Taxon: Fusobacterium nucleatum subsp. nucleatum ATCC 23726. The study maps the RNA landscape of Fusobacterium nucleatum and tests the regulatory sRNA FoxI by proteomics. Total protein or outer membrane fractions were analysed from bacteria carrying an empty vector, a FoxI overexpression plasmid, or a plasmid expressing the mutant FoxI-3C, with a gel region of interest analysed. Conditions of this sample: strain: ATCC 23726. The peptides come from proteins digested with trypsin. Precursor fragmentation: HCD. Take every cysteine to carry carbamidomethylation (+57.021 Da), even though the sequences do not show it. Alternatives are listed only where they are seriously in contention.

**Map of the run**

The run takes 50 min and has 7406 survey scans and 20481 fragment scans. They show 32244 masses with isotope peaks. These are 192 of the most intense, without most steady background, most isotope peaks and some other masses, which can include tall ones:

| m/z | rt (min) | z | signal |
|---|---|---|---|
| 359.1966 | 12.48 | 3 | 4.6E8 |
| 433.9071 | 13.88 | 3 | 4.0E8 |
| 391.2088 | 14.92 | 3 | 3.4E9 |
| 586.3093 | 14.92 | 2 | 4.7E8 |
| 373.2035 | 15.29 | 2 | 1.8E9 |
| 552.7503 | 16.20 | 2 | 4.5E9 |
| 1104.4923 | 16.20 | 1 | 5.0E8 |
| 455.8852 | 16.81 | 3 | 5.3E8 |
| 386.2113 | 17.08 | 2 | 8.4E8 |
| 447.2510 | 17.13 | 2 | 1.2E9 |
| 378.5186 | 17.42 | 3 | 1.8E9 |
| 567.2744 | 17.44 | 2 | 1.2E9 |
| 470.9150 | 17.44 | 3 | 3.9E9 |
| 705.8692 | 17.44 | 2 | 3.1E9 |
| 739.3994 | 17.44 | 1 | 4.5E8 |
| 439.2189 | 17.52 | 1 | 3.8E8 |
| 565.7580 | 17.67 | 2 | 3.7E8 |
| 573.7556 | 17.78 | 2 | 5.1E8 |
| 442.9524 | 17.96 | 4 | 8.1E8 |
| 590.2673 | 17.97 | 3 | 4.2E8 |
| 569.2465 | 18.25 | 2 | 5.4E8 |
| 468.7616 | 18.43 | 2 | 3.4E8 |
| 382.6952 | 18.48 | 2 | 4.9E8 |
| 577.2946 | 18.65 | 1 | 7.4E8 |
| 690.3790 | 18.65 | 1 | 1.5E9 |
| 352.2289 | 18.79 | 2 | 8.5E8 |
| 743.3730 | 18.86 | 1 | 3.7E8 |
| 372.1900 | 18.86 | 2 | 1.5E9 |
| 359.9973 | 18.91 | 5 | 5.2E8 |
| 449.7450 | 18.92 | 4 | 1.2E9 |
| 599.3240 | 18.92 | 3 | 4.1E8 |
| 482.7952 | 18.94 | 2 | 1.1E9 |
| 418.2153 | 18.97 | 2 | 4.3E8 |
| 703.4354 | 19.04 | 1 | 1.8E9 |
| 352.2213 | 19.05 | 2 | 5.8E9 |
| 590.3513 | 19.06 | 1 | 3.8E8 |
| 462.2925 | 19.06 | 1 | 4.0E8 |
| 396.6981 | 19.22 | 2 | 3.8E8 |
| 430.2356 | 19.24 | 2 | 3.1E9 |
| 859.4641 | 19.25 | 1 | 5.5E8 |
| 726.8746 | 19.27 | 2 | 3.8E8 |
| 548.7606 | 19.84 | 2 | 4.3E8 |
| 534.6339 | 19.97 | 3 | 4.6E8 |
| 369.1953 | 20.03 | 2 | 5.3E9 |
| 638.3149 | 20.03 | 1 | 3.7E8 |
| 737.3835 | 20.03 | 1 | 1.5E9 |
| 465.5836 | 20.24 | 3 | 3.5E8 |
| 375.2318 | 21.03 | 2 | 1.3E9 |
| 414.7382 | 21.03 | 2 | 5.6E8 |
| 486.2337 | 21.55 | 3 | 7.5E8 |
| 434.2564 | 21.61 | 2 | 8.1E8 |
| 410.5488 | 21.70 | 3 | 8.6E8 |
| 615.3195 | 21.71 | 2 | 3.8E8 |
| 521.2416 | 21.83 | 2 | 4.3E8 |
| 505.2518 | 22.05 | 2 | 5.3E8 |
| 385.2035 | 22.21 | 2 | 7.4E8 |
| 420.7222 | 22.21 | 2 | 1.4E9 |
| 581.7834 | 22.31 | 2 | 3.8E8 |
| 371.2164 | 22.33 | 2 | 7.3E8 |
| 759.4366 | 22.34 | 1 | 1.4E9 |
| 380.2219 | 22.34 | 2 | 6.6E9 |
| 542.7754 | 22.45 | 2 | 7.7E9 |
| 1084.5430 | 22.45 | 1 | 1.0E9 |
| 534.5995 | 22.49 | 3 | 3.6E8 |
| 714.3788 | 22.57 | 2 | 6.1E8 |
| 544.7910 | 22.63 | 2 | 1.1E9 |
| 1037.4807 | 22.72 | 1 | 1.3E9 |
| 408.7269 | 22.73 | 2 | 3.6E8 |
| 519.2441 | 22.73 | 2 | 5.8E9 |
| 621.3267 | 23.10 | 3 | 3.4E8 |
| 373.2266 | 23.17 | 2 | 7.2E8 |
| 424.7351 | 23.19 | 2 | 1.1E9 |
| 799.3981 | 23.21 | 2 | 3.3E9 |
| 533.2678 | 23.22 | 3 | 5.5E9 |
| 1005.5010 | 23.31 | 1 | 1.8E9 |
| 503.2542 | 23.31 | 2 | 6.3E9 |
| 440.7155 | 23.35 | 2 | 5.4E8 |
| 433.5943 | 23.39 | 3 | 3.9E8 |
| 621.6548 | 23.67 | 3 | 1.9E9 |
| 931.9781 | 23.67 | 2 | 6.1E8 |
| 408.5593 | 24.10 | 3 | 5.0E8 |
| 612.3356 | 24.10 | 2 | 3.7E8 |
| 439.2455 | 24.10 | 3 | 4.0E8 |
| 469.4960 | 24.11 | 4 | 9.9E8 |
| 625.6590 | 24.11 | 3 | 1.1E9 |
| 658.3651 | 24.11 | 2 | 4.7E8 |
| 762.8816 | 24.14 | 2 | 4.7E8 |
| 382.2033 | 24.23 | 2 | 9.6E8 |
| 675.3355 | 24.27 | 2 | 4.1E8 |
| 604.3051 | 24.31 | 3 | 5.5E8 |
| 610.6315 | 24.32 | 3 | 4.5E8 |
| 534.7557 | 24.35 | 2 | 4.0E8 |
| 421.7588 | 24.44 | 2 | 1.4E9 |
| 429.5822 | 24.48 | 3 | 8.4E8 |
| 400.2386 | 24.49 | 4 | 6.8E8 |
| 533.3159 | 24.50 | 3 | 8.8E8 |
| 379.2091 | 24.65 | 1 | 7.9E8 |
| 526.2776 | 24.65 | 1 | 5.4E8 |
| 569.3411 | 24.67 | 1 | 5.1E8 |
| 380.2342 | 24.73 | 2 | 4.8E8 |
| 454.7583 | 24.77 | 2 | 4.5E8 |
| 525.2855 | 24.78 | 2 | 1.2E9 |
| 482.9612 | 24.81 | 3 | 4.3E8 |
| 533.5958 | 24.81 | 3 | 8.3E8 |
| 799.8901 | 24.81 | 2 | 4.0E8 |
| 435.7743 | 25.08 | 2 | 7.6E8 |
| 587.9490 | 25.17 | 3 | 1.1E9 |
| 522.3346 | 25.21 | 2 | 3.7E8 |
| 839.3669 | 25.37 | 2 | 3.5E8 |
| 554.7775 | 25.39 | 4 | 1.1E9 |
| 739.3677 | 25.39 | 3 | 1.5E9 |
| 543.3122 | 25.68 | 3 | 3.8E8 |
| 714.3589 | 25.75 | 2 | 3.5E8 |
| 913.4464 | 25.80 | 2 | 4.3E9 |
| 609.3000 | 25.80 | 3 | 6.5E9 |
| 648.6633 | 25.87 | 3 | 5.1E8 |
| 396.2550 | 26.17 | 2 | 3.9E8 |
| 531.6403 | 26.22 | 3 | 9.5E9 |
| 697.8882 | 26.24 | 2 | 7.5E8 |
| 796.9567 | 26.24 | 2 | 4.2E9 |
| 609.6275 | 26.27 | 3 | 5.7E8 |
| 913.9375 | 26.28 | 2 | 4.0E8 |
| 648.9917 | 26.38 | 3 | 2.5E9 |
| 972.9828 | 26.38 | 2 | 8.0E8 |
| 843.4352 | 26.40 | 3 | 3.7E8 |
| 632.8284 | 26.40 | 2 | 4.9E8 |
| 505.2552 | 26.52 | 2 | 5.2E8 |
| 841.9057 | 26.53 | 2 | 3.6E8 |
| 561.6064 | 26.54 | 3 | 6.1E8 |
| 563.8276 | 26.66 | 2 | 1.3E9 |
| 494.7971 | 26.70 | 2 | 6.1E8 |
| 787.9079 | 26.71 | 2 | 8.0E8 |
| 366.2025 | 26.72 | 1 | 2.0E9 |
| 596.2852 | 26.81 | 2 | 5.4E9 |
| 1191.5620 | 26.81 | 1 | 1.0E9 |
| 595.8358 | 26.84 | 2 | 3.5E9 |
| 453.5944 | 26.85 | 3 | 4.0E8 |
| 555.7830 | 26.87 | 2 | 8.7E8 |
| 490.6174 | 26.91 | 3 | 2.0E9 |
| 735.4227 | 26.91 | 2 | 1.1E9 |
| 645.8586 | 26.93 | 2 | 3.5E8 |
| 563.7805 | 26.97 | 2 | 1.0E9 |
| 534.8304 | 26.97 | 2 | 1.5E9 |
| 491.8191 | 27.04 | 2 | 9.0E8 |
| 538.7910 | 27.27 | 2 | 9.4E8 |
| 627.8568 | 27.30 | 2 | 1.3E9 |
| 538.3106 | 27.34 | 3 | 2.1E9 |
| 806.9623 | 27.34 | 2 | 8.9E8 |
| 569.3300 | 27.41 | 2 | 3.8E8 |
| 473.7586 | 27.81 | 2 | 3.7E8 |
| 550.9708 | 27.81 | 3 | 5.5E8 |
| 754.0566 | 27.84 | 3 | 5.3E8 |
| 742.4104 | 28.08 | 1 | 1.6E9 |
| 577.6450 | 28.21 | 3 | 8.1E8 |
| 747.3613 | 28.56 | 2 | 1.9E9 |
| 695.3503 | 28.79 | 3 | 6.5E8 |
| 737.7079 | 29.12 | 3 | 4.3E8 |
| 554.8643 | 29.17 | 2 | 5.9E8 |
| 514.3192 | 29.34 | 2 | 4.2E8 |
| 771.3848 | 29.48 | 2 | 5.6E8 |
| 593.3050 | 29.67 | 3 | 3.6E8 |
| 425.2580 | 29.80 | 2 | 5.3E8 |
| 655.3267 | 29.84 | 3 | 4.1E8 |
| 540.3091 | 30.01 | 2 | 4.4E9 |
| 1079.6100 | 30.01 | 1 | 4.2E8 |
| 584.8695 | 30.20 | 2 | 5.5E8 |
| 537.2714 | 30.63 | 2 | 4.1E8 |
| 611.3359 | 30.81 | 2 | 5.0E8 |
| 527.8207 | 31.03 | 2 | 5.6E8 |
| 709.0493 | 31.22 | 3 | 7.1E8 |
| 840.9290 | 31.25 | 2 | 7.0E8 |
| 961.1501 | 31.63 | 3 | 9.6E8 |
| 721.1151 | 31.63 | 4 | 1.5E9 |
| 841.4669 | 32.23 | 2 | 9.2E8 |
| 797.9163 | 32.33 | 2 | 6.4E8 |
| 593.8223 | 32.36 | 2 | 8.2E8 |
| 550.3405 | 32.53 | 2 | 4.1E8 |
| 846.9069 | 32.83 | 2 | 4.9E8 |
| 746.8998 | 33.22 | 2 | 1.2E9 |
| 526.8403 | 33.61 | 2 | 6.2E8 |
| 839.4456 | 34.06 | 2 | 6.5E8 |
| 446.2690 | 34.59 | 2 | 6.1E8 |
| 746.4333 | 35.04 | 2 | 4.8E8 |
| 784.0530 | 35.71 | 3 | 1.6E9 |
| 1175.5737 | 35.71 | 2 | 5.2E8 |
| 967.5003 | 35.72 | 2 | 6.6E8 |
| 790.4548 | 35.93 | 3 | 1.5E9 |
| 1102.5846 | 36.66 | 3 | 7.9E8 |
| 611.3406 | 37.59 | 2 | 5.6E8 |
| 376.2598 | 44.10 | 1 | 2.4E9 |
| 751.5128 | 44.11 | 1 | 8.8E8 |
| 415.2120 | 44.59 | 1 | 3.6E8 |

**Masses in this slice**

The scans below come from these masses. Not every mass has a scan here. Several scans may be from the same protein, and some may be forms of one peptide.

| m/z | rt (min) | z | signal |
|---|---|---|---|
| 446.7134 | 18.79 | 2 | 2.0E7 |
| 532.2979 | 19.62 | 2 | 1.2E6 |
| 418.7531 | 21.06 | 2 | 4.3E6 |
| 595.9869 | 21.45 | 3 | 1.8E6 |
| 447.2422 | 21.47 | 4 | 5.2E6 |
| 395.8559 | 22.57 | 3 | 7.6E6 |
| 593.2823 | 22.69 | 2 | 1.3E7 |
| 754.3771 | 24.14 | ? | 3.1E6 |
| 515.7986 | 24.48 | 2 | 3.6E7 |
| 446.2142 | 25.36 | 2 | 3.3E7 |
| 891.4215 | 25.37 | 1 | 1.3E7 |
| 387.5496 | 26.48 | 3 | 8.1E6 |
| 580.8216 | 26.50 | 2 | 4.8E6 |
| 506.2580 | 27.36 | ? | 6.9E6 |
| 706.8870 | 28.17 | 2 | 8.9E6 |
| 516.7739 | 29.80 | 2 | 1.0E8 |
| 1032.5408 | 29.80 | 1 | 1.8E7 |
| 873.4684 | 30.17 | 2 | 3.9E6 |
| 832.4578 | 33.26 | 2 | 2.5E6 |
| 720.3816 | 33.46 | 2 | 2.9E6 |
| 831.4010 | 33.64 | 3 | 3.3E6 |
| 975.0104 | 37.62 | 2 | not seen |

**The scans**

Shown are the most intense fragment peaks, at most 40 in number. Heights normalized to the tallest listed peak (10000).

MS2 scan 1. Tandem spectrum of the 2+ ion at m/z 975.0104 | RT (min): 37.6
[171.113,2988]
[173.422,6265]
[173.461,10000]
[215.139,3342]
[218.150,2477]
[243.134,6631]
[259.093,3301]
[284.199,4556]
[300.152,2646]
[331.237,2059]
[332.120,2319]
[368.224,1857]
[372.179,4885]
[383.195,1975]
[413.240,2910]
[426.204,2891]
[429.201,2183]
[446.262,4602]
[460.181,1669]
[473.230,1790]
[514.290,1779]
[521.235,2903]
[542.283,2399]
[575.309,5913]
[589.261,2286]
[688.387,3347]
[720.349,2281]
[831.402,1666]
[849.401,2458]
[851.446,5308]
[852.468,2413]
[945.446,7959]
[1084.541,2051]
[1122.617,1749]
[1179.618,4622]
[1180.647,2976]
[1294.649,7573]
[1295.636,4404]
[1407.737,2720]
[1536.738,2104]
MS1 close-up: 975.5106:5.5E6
Assignments: y2 = 218.150 | y3 = 331.237 | y4 = 446.262 | y5 = 575.309 | y6 = 688.387 | y7 = 851.446 | y10 = 1122.617 | y11 = 1179.618 | y12 = 1294.649 | y13 = 1407.737 | b2 = 171.113 | b3 = 284.199 | b4 = 413.240 | b5 = 542.283 | a5 = 514.290 | LEE internal = 372.179 | EDIA internal = 429.201
Call: GLLEEIDGGTIYIEDIAK
Estimated probability: 99%
Source protein: Sigma-54 interaction domain protein (atoC, D5RBS7)

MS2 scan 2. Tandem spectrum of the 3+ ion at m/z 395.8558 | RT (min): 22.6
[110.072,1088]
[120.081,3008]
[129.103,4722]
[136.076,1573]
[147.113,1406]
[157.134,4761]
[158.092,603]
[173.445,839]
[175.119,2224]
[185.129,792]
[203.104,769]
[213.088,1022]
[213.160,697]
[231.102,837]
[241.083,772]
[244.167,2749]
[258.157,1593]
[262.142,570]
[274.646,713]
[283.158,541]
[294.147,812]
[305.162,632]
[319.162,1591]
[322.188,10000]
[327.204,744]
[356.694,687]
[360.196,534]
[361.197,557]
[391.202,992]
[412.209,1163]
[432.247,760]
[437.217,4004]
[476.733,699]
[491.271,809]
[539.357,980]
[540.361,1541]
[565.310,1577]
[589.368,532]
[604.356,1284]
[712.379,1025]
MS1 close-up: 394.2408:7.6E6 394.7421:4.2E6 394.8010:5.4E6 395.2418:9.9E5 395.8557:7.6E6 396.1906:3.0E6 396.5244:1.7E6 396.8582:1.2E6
Assignments: y1 = 175.119 | y2 = 322.188 | y3 = 437.217 | y4 = 565.310 | y4++ = 283.158 | y5 = 712.379 | y5++ = 356.694 | y1-NH3 = 158.092 | y2-NH3 = 305.162 | y4-NH3++ = 274.646 | y6-H2O++ = 412.209 | y7-H2O++ = 476.733 | FKD internal = 391.202 | imm. F = 120.081
Call: NTEEFKDFR
Estimated probability: 99%
Source protein: phosphoserine phosphatase (FN0091, Q8RH24)

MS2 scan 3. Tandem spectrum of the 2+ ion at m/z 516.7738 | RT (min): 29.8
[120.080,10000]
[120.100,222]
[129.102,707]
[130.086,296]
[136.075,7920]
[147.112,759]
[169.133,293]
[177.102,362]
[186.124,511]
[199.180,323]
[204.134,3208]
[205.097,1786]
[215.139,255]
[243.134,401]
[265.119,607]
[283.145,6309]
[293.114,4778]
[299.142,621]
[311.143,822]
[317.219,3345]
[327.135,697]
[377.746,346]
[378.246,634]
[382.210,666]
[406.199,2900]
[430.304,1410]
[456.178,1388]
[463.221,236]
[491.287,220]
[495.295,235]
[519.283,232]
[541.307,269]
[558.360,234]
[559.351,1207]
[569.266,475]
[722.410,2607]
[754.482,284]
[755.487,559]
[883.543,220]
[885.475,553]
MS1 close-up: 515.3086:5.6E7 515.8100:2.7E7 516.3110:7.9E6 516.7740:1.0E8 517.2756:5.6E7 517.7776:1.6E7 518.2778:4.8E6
Assignments: y1 = 147.112 | y2 = 204.134 | y3 = 317.219 | y4 = 430.304 | y5 = 559.351 | y6 = 722.410 | y7 = 885.475 | b2 = 311.143 | y1-H2O = 129.102 | y1-NH3 = 130.086 | y2-H2O = 186.124 | a2 = 283.145 | EI-CO internal = 215.139 | EI internal = 243.134 | YE-CO internal = 265.119 | YE internal = 293.114 | YY-CO internal = 299.142 | YY internal = 327.135 | YEI internal = 406.199 | YYE internal = 456.178 | YEII internal = 519.283 | YYEI internal = 569.266 | imm. F = 120.080 | imm. Y = 136.075
Call: FYYEIIGK
Estimated probability: 99%
Source protein: Pseudaminic acid synthase (pseI, D5RFF8)

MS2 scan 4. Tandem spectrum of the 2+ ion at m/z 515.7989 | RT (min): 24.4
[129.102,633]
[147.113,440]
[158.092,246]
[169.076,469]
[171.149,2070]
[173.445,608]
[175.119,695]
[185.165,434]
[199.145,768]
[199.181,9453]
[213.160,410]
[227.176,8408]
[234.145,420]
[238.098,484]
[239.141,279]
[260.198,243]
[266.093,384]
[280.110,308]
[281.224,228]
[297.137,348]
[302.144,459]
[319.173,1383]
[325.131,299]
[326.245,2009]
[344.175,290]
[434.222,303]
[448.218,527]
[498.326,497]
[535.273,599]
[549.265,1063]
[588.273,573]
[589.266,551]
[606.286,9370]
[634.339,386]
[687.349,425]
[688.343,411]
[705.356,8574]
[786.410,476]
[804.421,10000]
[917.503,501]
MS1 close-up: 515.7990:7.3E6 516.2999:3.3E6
Assignments: y1 = 175.119 | y3 = 319.173 | y4 = 448.218 | y5 = 549.265 | y6 = 606.286 | y7 = 705.356 | y8 = 804.421 | y9 = 917.503 | b2 = 227.176 | b3 = 326.245 | y1-NH3 = 158.092 | y3-NH3 = 302.144 | y6-H2O = 588.273 | y6-NH3 = 589.266 | y7-H2O = 687.349 | y7-H2O++ = 344.175 | y8-H2O = 786.410 | a2 = 199.181 | VV-CO internal = 171.149 | IV-CO internal = 185.165 | VV internal = 199.145 | IV internal = 213.160
Call: LIVVGTESGR
Estimated probability: 99%
Source protein: Pyruvate kinase (pyk, D5RFQ4)

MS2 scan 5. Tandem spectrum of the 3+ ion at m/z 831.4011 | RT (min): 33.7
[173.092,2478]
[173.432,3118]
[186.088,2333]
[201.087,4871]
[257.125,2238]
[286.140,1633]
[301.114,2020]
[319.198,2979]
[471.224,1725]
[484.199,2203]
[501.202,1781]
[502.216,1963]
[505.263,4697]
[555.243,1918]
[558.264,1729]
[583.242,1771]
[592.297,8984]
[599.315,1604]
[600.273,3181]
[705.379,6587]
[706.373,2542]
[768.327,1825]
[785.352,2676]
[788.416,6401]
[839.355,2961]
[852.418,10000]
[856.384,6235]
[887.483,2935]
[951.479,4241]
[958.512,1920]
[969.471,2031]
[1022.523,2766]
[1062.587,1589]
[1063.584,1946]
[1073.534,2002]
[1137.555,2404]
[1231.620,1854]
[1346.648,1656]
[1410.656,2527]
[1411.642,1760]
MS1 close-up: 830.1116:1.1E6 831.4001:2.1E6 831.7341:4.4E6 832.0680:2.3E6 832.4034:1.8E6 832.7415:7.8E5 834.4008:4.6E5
Assignments: y3 = 319.198 | y5 = 505.263 | y6 = 592.297 | y7 = 705.379 | y8 = 852.418 | y9 = 951.479 | y10 = 1022.523 | y11 = 1137.555 | y14 = 1410.656 | b2 = 201.087 | b5 = 501.202 | b6 = 600.273 | b8 = 785.352 | b9 = 856.384 | b10 = 969.471 | y8-CH4SO = 788.416 | y9-CH4SO = 887.483 | y13-CH4SO = 1231.620 | y14-CH4SO = 1346.648 | b6-NH3 = 583.242 | b8-NH3 = 768.327 | b9-NH3 = 839.355 | a2 = 173.092 | AN internal = 186.088 | ANA internal = 257.125 | DVA internal = 286.140 | AND internal = 301.114
Call: AEANDVANAILDGTDAVM(+15.99)LSGETAK
Estimated probability: 50%
Close rivals: AEANDVANAIIDGTDAVM(+15.99)LSGETAK, 50%
Source protein: Pyruvate kinase (pyk, D5RFQ4)

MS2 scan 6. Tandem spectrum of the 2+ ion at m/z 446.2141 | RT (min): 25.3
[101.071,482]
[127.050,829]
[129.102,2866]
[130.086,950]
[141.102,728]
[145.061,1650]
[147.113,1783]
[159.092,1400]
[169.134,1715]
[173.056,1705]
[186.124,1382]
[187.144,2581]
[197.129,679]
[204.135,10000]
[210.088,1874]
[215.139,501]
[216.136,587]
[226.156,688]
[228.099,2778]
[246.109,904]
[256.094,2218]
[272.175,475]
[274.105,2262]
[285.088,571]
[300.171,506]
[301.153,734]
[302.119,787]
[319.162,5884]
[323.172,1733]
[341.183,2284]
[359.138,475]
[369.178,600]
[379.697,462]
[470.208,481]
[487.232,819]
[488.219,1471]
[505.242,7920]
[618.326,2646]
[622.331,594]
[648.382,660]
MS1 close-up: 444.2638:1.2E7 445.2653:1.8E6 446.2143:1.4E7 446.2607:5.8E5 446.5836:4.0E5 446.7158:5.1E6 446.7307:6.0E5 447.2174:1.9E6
Assignments: y1 = 147.113 | y2 = 204.135 | y3 = 319.162 | y4 = 505.242 | y5 = 618.326 | b2 = 173.056 | b3 = 274.105 | y1-H2O = 129.102 | y1-NH3 = 130.086 | y2-H2O = 186.124 | y3-H2O = 301.153 | y4-H2O = 487.232 | y4-NH3 = 488.219 | y7-H2O++ = 379.697 | b3-H2O = 256.094 | b4-H2O = 369.178 | a2 = 145.061 | a3 = 246.109 | TI-CO internal = 187.144 | TI-H2O internal = 197.129 | TI internal = 215.139 | IW-CO internal = 272.175 | IW internal = 300.171 | WDG internal = 359.138 | imm. W = 159.092
Call: DGTIWDGK
Estimated probability: 99%
Source protein: Pseudaminic acid synthase (pseI, D5RFF8)

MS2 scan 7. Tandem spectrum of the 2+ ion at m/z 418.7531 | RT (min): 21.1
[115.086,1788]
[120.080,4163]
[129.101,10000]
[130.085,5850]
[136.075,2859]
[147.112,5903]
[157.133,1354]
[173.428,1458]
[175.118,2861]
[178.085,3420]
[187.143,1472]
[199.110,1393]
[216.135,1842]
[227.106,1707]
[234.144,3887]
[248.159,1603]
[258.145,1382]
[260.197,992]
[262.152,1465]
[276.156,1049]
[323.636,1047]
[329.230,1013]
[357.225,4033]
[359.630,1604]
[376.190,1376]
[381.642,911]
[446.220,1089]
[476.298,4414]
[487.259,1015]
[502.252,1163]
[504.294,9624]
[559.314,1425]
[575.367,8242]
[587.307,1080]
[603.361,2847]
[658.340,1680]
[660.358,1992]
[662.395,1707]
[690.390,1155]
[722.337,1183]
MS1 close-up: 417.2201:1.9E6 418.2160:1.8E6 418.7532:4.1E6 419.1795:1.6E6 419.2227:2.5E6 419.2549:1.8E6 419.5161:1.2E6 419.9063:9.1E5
Assignments: y1 = 147.112 | y2 = 234.144 | b3 = 357.225 | b4 = 504.294 | b5 = 603.361 | b6 = 690.390 | y1-H2O = 129.101 | y1-NH3 = 130.085 | y2-H2O = 216.135 | y6-H2O = 662.395 | b4-NH3 = 487.259 | a3 = 329.230 | a4 = 476.298 | a5 = 575.367 | imm. F = 120.080
Call: RSLFVSK
Estimated probability: 90%
Source protein: Pseudaminic acid synthase (pseI, D5RFF8)

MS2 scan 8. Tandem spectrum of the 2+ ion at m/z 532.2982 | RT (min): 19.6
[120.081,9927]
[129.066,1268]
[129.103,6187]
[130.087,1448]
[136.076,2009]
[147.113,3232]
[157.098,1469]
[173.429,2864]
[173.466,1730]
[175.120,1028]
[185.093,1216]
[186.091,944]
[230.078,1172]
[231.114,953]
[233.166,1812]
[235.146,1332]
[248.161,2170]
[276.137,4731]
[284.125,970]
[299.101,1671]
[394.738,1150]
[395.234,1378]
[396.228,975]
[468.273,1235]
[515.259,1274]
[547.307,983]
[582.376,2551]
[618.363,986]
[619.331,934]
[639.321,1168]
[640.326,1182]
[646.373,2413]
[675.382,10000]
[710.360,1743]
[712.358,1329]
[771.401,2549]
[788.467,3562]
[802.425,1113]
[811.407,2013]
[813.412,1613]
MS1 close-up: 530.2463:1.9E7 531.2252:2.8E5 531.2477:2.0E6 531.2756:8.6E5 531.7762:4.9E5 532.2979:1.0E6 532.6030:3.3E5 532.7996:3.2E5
Assignments: y1 = 147.113 | y6 = 618.363 | y7 = 675.382 | y8 = 788.467 | y8++ = 394.738 | y9++ = 468.273 | b2 = 129.066 | b3 = 276.137 | y1-H2O = 129.103 | y1-NH3 = 130.087 | imm. F = 120.081
Call: GAFLGANASKK
Estimated probability: 99%
Source protein: Sigma-54 interaction domain protein (atoC, D5RBS7)

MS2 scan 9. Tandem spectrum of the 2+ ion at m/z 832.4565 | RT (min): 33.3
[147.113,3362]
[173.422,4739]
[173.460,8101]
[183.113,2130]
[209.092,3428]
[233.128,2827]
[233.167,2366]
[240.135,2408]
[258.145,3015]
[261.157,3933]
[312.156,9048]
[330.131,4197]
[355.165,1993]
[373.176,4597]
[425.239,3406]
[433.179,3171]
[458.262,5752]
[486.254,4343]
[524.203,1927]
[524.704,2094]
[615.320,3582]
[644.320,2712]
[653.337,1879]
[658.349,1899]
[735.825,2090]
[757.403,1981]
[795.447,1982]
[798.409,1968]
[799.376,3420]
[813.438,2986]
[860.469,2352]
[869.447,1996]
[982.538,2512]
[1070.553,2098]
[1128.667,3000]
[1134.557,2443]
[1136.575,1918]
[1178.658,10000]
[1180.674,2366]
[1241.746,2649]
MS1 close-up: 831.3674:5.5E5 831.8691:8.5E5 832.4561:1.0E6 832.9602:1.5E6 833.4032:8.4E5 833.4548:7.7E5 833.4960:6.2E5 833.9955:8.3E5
Assignments: y1 = 147.113 | y2 = 261.157 | y6 = 798.409 | y7 = 869.447 | y8 = 982.538 | y10 = 1178.658 | b2 = 258.145 | b3 = 373.176 | b4 = 486.254 | b7 = 795.447 | b2-H2O = 240.135 | b3-H2O = 355.165 | b8-NH3++ = 425.239 | a4 = 458.262
Call: KEDIPVLANYFLNK
Estimated probability: 99%
Source protein: Sigma-54 interaction domain protein (atoC, D5RBS7)

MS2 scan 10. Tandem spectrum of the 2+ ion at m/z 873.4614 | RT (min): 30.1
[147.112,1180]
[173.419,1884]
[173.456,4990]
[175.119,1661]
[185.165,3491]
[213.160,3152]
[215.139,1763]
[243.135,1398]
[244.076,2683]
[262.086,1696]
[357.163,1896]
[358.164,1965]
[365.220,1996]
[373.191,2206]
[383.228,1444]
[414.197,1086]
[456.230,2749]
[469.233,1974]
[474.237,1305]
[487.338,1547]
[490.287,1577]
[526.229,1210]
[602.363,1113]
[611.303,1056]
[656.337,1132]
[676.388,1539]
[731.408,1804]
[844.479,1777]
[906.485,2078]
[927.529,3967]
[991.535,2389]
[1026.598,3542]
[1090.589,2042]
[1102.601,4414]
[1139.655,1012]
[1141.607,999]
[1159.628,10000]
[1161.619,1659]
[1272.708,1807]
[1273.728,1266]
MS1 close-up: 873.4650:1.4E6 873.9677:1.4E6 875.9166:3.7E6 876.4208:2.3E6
Assignments: y1 = 175.119 | y4 = 487.338 | y5 = 602.363 | y6 = 731.408 | y7 = 844.479 | y8 = 991.535 | y9 = 1090.589 | b2 = 243.135 | b3 = 358.164 | b6 = 656.337 | y8-CH4SO = 927.529 | y9-CH4SO = 1026.598 | a2 = 215.139 | DANL internal = 414.197 | NLVM(+15.99) internal = 474.237
Call: LEDANLVM(+15.99)IEDLAKR
Estimated probability: 99%
Source protein: Pseudaminic acid synthase (pseI, D5RFF8)

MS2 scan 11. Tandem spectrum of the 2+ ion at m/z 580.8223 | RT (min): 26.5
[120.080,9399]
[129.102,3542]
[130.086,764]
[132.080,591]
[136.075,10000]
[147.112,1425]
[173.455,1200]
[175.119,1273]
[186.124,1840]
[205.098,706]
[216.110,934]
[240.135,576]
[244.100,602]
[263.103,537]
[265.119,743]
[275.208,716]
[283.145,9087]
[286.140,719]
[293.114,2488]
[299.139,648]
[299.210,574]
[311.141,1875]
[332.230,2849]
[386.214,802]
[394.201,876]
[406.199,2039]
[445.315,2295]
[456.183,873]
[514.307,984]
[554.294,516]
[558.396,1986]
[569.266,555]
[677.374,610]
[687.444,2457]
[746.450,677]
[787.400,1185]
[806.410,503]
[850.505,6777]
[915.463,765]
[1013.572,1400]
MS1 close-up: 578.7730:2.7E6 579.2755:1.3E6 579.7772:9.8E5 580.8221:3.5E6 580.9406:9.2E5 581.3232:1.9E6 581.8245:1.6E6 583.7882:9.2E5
Relative to scan 3, this peptide measures about 128.10 Da heavier. Shared peaks include scan 3's b2 and y1. Shifted by that mass: that scan's y2 to 332.230 (y3 here), y3 to 445.315 (y4 here), y4 to 558.396 (y5 here), y5 to 687.444 (y6 here), y6 to 850.505 (y7 here).
Assignments: y1 = 147.112 | y2 = 275.208 | y3 = 332.230 | y4 = 445.315 | y5 = 558.396 | y6 = 687.444 | y7 = 850.505 | y8 = 1013.572 | b2 = 311.141 | y1-H2O = 129.102 | y1-NH3 = 130.086 | a2 = 283.145 | GK internal = 186.124 | YE-CO internal = 265.119 | YE internal = 293.114 | IGK internal = 299.210 | YEI internal = 406.199 | YYEI internal = 569.266 | imm. F = 120.080 | imm. Y = 136.075
Call: FYYEIIGKK
Estimated probability: 99%
Source protein: Pseudaminic acid synthase (pseI, D5RFF8)

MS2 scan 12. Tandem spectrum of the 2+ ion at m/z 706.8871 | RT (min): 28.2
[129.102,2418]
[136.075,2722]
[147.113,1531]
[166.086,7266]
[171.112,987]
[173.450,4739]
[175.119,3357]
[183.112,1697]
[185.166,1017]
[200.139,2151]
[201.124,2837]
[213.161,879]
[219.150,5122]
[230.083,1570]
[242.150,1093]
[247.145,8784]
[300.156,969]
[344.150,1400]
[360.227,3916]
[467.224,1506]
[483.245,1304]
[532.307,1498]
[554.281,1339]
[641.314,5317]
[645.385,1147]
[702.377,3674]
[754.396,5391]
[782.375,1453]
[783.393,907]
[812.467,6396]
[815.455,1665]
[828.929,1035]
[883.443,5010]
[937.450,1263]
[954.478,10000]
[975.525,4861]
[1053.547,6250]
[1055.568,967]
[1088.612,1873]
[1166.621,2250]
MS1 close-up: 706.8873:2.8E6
Assignments: y1 = 175.119 | y4 = 483.245 | y5 = 554.281 | y6 = 641.314 | y7 = 754.396 | y8 = 883.443 | y9 = 954.478 | y10 = 1053.547 | y11 = 1166.621 | b2 = 247.145 | b3 = 360.227 | y9-NH3 = 937.450 | a2 = 219.150 | VA internal = 171.112 | IS-H2O internal = 183.112 | IV-CO internal = 185.166 | IS internal = 201.124 | IV internal = 213.161 | VAE internal = 300.156
Call: VFIVAEISANHGR
Estimated probability: 99%
Source protein: Pseudaminic acid synthase (pseI, D5RFF8)

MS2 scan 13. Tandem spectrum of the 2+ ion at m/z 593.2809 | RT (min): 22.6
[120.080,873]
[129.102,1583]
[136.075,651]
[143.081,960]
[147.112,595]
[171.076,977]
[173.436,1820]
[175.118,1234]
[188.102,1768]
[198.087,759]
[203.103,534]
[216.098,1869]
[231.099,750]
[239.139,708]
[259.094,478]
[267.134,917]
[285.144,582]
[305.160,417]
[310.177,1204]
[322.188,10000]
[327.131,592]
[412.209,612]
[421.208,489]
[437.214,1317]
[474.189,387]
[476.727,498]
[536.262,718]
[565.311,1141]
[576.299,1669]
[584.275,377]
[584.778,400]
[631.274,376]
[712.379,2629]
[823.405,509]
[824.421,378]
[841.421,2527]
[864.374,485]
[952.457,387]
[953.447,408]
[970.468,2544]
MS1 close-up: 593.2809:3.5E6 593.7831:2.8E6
Same neutral mass as scan 2, in a different charge state and at about the same time. Recurring here: that scan's y1, y2, y3, y4 and y5.
Assignments: y1 = 175.118 | y2 = 322.188 | y3 = 437.214 | y4 = 565.311 | y5 = 712.379 | y6 = 841.421 | y6++ = 421.208 | y7 = 970.468 | y8++ = 536.262 | b2 = 216.098 | b4 = 474.189 | b7 = 864.374 | y2-NH3 = 305.160 | y6-H2O = 823.405 | y6-H2O++ = 412.209 | y7-H2O = 952.457 | y7-NH3 = 953.447 | y7-H2O++ = 476.727 | b2-H2O = 198.087 | b3-H2O = 327.131 | a2 = 188.102 | precursor-H2O++ = 584.275 | TE-CO internal = 203.103 | TE internal = 231.099 | EE internal = 259.094 | imm. F = 120.080 | precursor-H2O++ isotope = 584.778
Call: NTEEFKDFR
Estimated probability: 99%
Source protein: phosphoserine phosphatase (FN0091, Q8RH24)

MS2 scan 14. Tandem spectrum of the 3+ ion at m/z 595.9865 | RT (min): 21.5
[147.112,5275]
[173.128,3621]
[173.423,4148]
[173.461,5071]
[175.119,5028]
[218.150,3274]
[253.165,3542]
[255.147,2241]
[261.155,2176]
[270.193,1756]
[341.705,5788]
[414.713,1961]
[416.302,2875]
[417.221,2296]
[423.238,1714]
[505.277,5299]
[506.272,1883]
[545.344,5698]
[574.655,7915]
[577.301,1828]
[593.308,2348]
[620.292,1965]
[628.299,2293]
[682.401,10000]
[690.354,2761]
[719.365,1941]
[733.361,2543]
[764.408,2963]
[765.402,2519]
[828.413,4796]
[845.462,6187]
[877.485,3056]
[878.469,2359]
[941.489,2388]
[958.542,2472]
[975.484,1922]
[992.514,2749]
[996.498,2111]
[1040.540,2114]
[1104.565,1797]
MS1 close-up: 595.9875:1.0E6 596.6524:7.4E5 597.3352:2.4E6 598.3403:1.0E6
Assignments: y1 = 175.119 | y3 = 416.302 | y4 = 545.344 | y5 = 682.401 | y5++ = 341.705 | y6 = 845.462 | y6++ = 423.238 | y7 = 958.542 | b2 = 270.193 | b7 = 828.413 | b7++ = 414.713 | b8 = 941.489 | b9 = 1104.565 | b2-NH3 = 253.165 | b7-CH4SO = 764.408 | b12-H2O++ = 733.361 | precursor-CH4SO+++ = 574.655
Call: IRPEM(+15.99)ANLYHELKR
Estimated probability: 99%
Source protein: phosphoserine phosphatase (FN0091, Q8RH24)

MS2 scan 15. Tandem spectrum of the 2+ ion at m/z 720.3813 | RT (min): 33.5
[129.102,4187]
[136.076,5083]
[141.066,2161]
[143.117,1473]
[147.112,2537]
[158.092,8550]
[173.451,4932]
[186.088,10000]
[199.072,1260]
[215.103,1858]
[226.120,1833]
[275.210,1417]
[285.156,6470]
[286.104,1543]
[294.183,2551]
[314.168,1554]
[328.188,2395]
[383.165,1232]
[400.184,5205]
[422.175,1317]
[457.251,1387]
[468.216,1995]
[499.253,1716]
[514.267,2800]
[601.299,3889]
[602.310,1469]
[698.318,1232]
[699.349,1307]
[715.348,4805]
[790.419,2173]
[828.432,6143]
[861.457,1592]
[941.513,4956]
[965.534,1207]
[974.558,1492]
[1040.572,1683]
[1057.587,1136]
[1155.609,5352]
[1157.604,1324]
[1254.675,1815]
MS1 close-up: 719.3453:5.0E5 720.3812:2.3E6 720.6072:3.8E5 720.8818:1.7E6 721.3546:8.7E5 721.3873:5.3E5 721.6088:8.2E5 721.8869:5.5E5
Assignments: y1 = 147.112 | y2 = 294.183 | y3 = 457.251 | y4 = 514.267 | y5 = 601.299 | y6 = 715.348 | y7 = 828.432 | y8 = 941.513 | y9 = 1040.572 | y10 = 1155.609 | y11 = 1254.675 | b2 = 186.088 | b3 = 285.156 | b4 = 400.184 | b5 = 499.253 | y1-H2O = 129.102 | y6-NH3 = 698.318 | a2 = 158.092 | VD internal = 215.103 | DVI internal = 328.188 | imm. Y = 136.076
Call: NAVDVIINSGYFK
Estimated probability: 99%
Source protein: Citrate lyase alpha chain (citF, D5RB15)

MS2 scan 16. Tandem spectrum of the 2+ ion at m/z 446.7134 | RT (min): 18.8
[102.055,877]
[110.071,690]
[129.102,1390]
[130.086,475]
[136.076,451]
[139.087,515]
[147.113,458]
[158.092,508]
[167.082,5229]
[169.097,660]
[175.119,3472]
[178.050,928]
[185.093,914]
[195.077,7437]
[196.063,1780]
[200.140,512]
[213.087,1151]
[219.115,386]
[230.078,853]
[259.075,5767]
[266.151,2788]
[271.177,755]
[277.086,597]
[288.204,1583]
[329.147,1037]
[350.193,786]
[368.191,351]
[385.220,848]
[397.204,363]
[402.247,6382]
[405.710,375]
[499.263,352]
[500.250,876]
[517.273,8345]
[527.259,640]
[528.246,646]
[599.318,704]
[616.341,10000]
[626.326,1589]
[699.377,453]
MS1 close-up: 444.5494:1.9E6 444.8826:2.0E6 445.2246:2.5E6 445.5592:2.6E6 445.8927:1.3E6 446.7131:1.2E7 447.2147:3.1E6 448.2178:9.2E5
Assignments: y1 = 175.119 | y2 = 288.204 | y3 = 402.247 | y4 = 517.273 | y5 = 616.341 | b2 = 277.086 | y1-NH3 = 158.092 | y2-NH3 = 271.177 | y3-NH3 = 385.220 | y4-H2O = 499.263 | y4-NH3 = 500.250 | y5-NH3 = 599.318 | y6-CH4SO = 699.377 | b2-CH4SO = 213.087 | b2-H2O = 259.075 | a1 = 102.055 | DN internal = 230.078 | VDN internal = 329.147
Call: EM(+15.99)VDNIR
Estimated probability: 99%
Source protein: Pseudaminic acid synthase (pseI, D5RFF8)

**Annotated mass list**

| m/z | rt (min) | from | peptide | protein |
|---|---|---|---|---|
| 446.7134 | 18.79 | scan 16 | EM(+15.99)VDNIR | pseI |
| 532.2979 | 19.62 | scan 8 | GAFLGANASKK | atoC |
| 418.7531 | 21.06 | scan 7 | RSLFVSK | pseI |
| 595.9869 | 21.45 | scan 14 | IRPEM(+15.99)ANLYHELKR | phosphoserine phosphatase (Q8RH24) |
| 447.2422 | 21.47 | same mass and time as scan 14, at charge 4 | IRPEM(+15.99)ANLYHELKR | phosphoserine phosphatase (Q8RH24) |
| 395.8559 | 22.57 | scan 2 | NTEEFKDFR | phosphoserine phosphatase (Q8RH24) |
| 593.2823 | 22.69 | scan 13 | NTEEFKDFR | phosphoserine phosphatase (Q8RH24) |
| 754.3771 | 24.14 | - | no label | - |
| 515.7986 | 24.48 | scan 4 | LIVVGTESGR | pyk |
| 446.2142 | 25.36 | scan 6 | DGTIWDGK | pseI |
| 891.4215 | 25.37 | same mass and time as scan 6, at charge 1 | DGTIWDGK | pseI |
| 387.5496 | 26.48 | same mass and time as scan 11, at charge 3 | FYYEIIGKK | pseI |
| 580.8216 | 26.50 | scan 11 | FYYEIIGKK | pseI |
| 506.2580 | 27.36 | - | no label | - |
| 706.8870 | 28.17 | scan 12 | VFIVAEISANHGR | pseI |
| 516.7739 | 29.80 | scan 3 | FYYEIIGK | pseI |
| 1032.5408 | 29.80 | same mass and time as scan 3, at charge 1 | FYYEIIGK | pseI |
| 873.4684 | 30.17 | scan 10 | LEDANLVM(+15.99)IEDLAKR | pseI |
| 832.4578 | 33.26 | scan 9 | KEDIPVLANYFLNK | atoC |
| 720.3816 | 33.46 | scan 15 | NAVDVIINSGYFK | citF |
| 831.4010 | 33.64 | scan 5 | AEANDVANAILDGTDAVM(+15.99)LSGETAK (I or L uncertain) | pyk |
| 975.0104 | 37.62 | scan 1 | GLLEEIDGGTIYIEDIAK | atoC |

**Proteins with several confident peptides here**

- Scans 1, 8 and 9: 3 peptides of Sigma-54 interaction domain protein (atoC, D5RBS7). These scans cover residues 217-245 and 317-330 of its 461 residues.
- Scans 2, 13 and 14: 2 peptides of phosphoserine phosphatase (FN0091, Q8RH24). These scans cover residues 129-137 and 216-229 of its 366 residues.
- Scans 3, 6, 7, 10, 11, 12 and 16: 7 peptides of Pseudaminic acid synthase (pseI, D5RFF8). These scans cover residues 171-183, 226-233, 347-361, 415-421, 446-452 and 478-486 of its 508 residues.
- Scans 4 and 5: 2 peptides of Pyruvate kinase (pyk, D5RFQ4). These scans cover residues 296-320 and 375-384 of its 475 residues.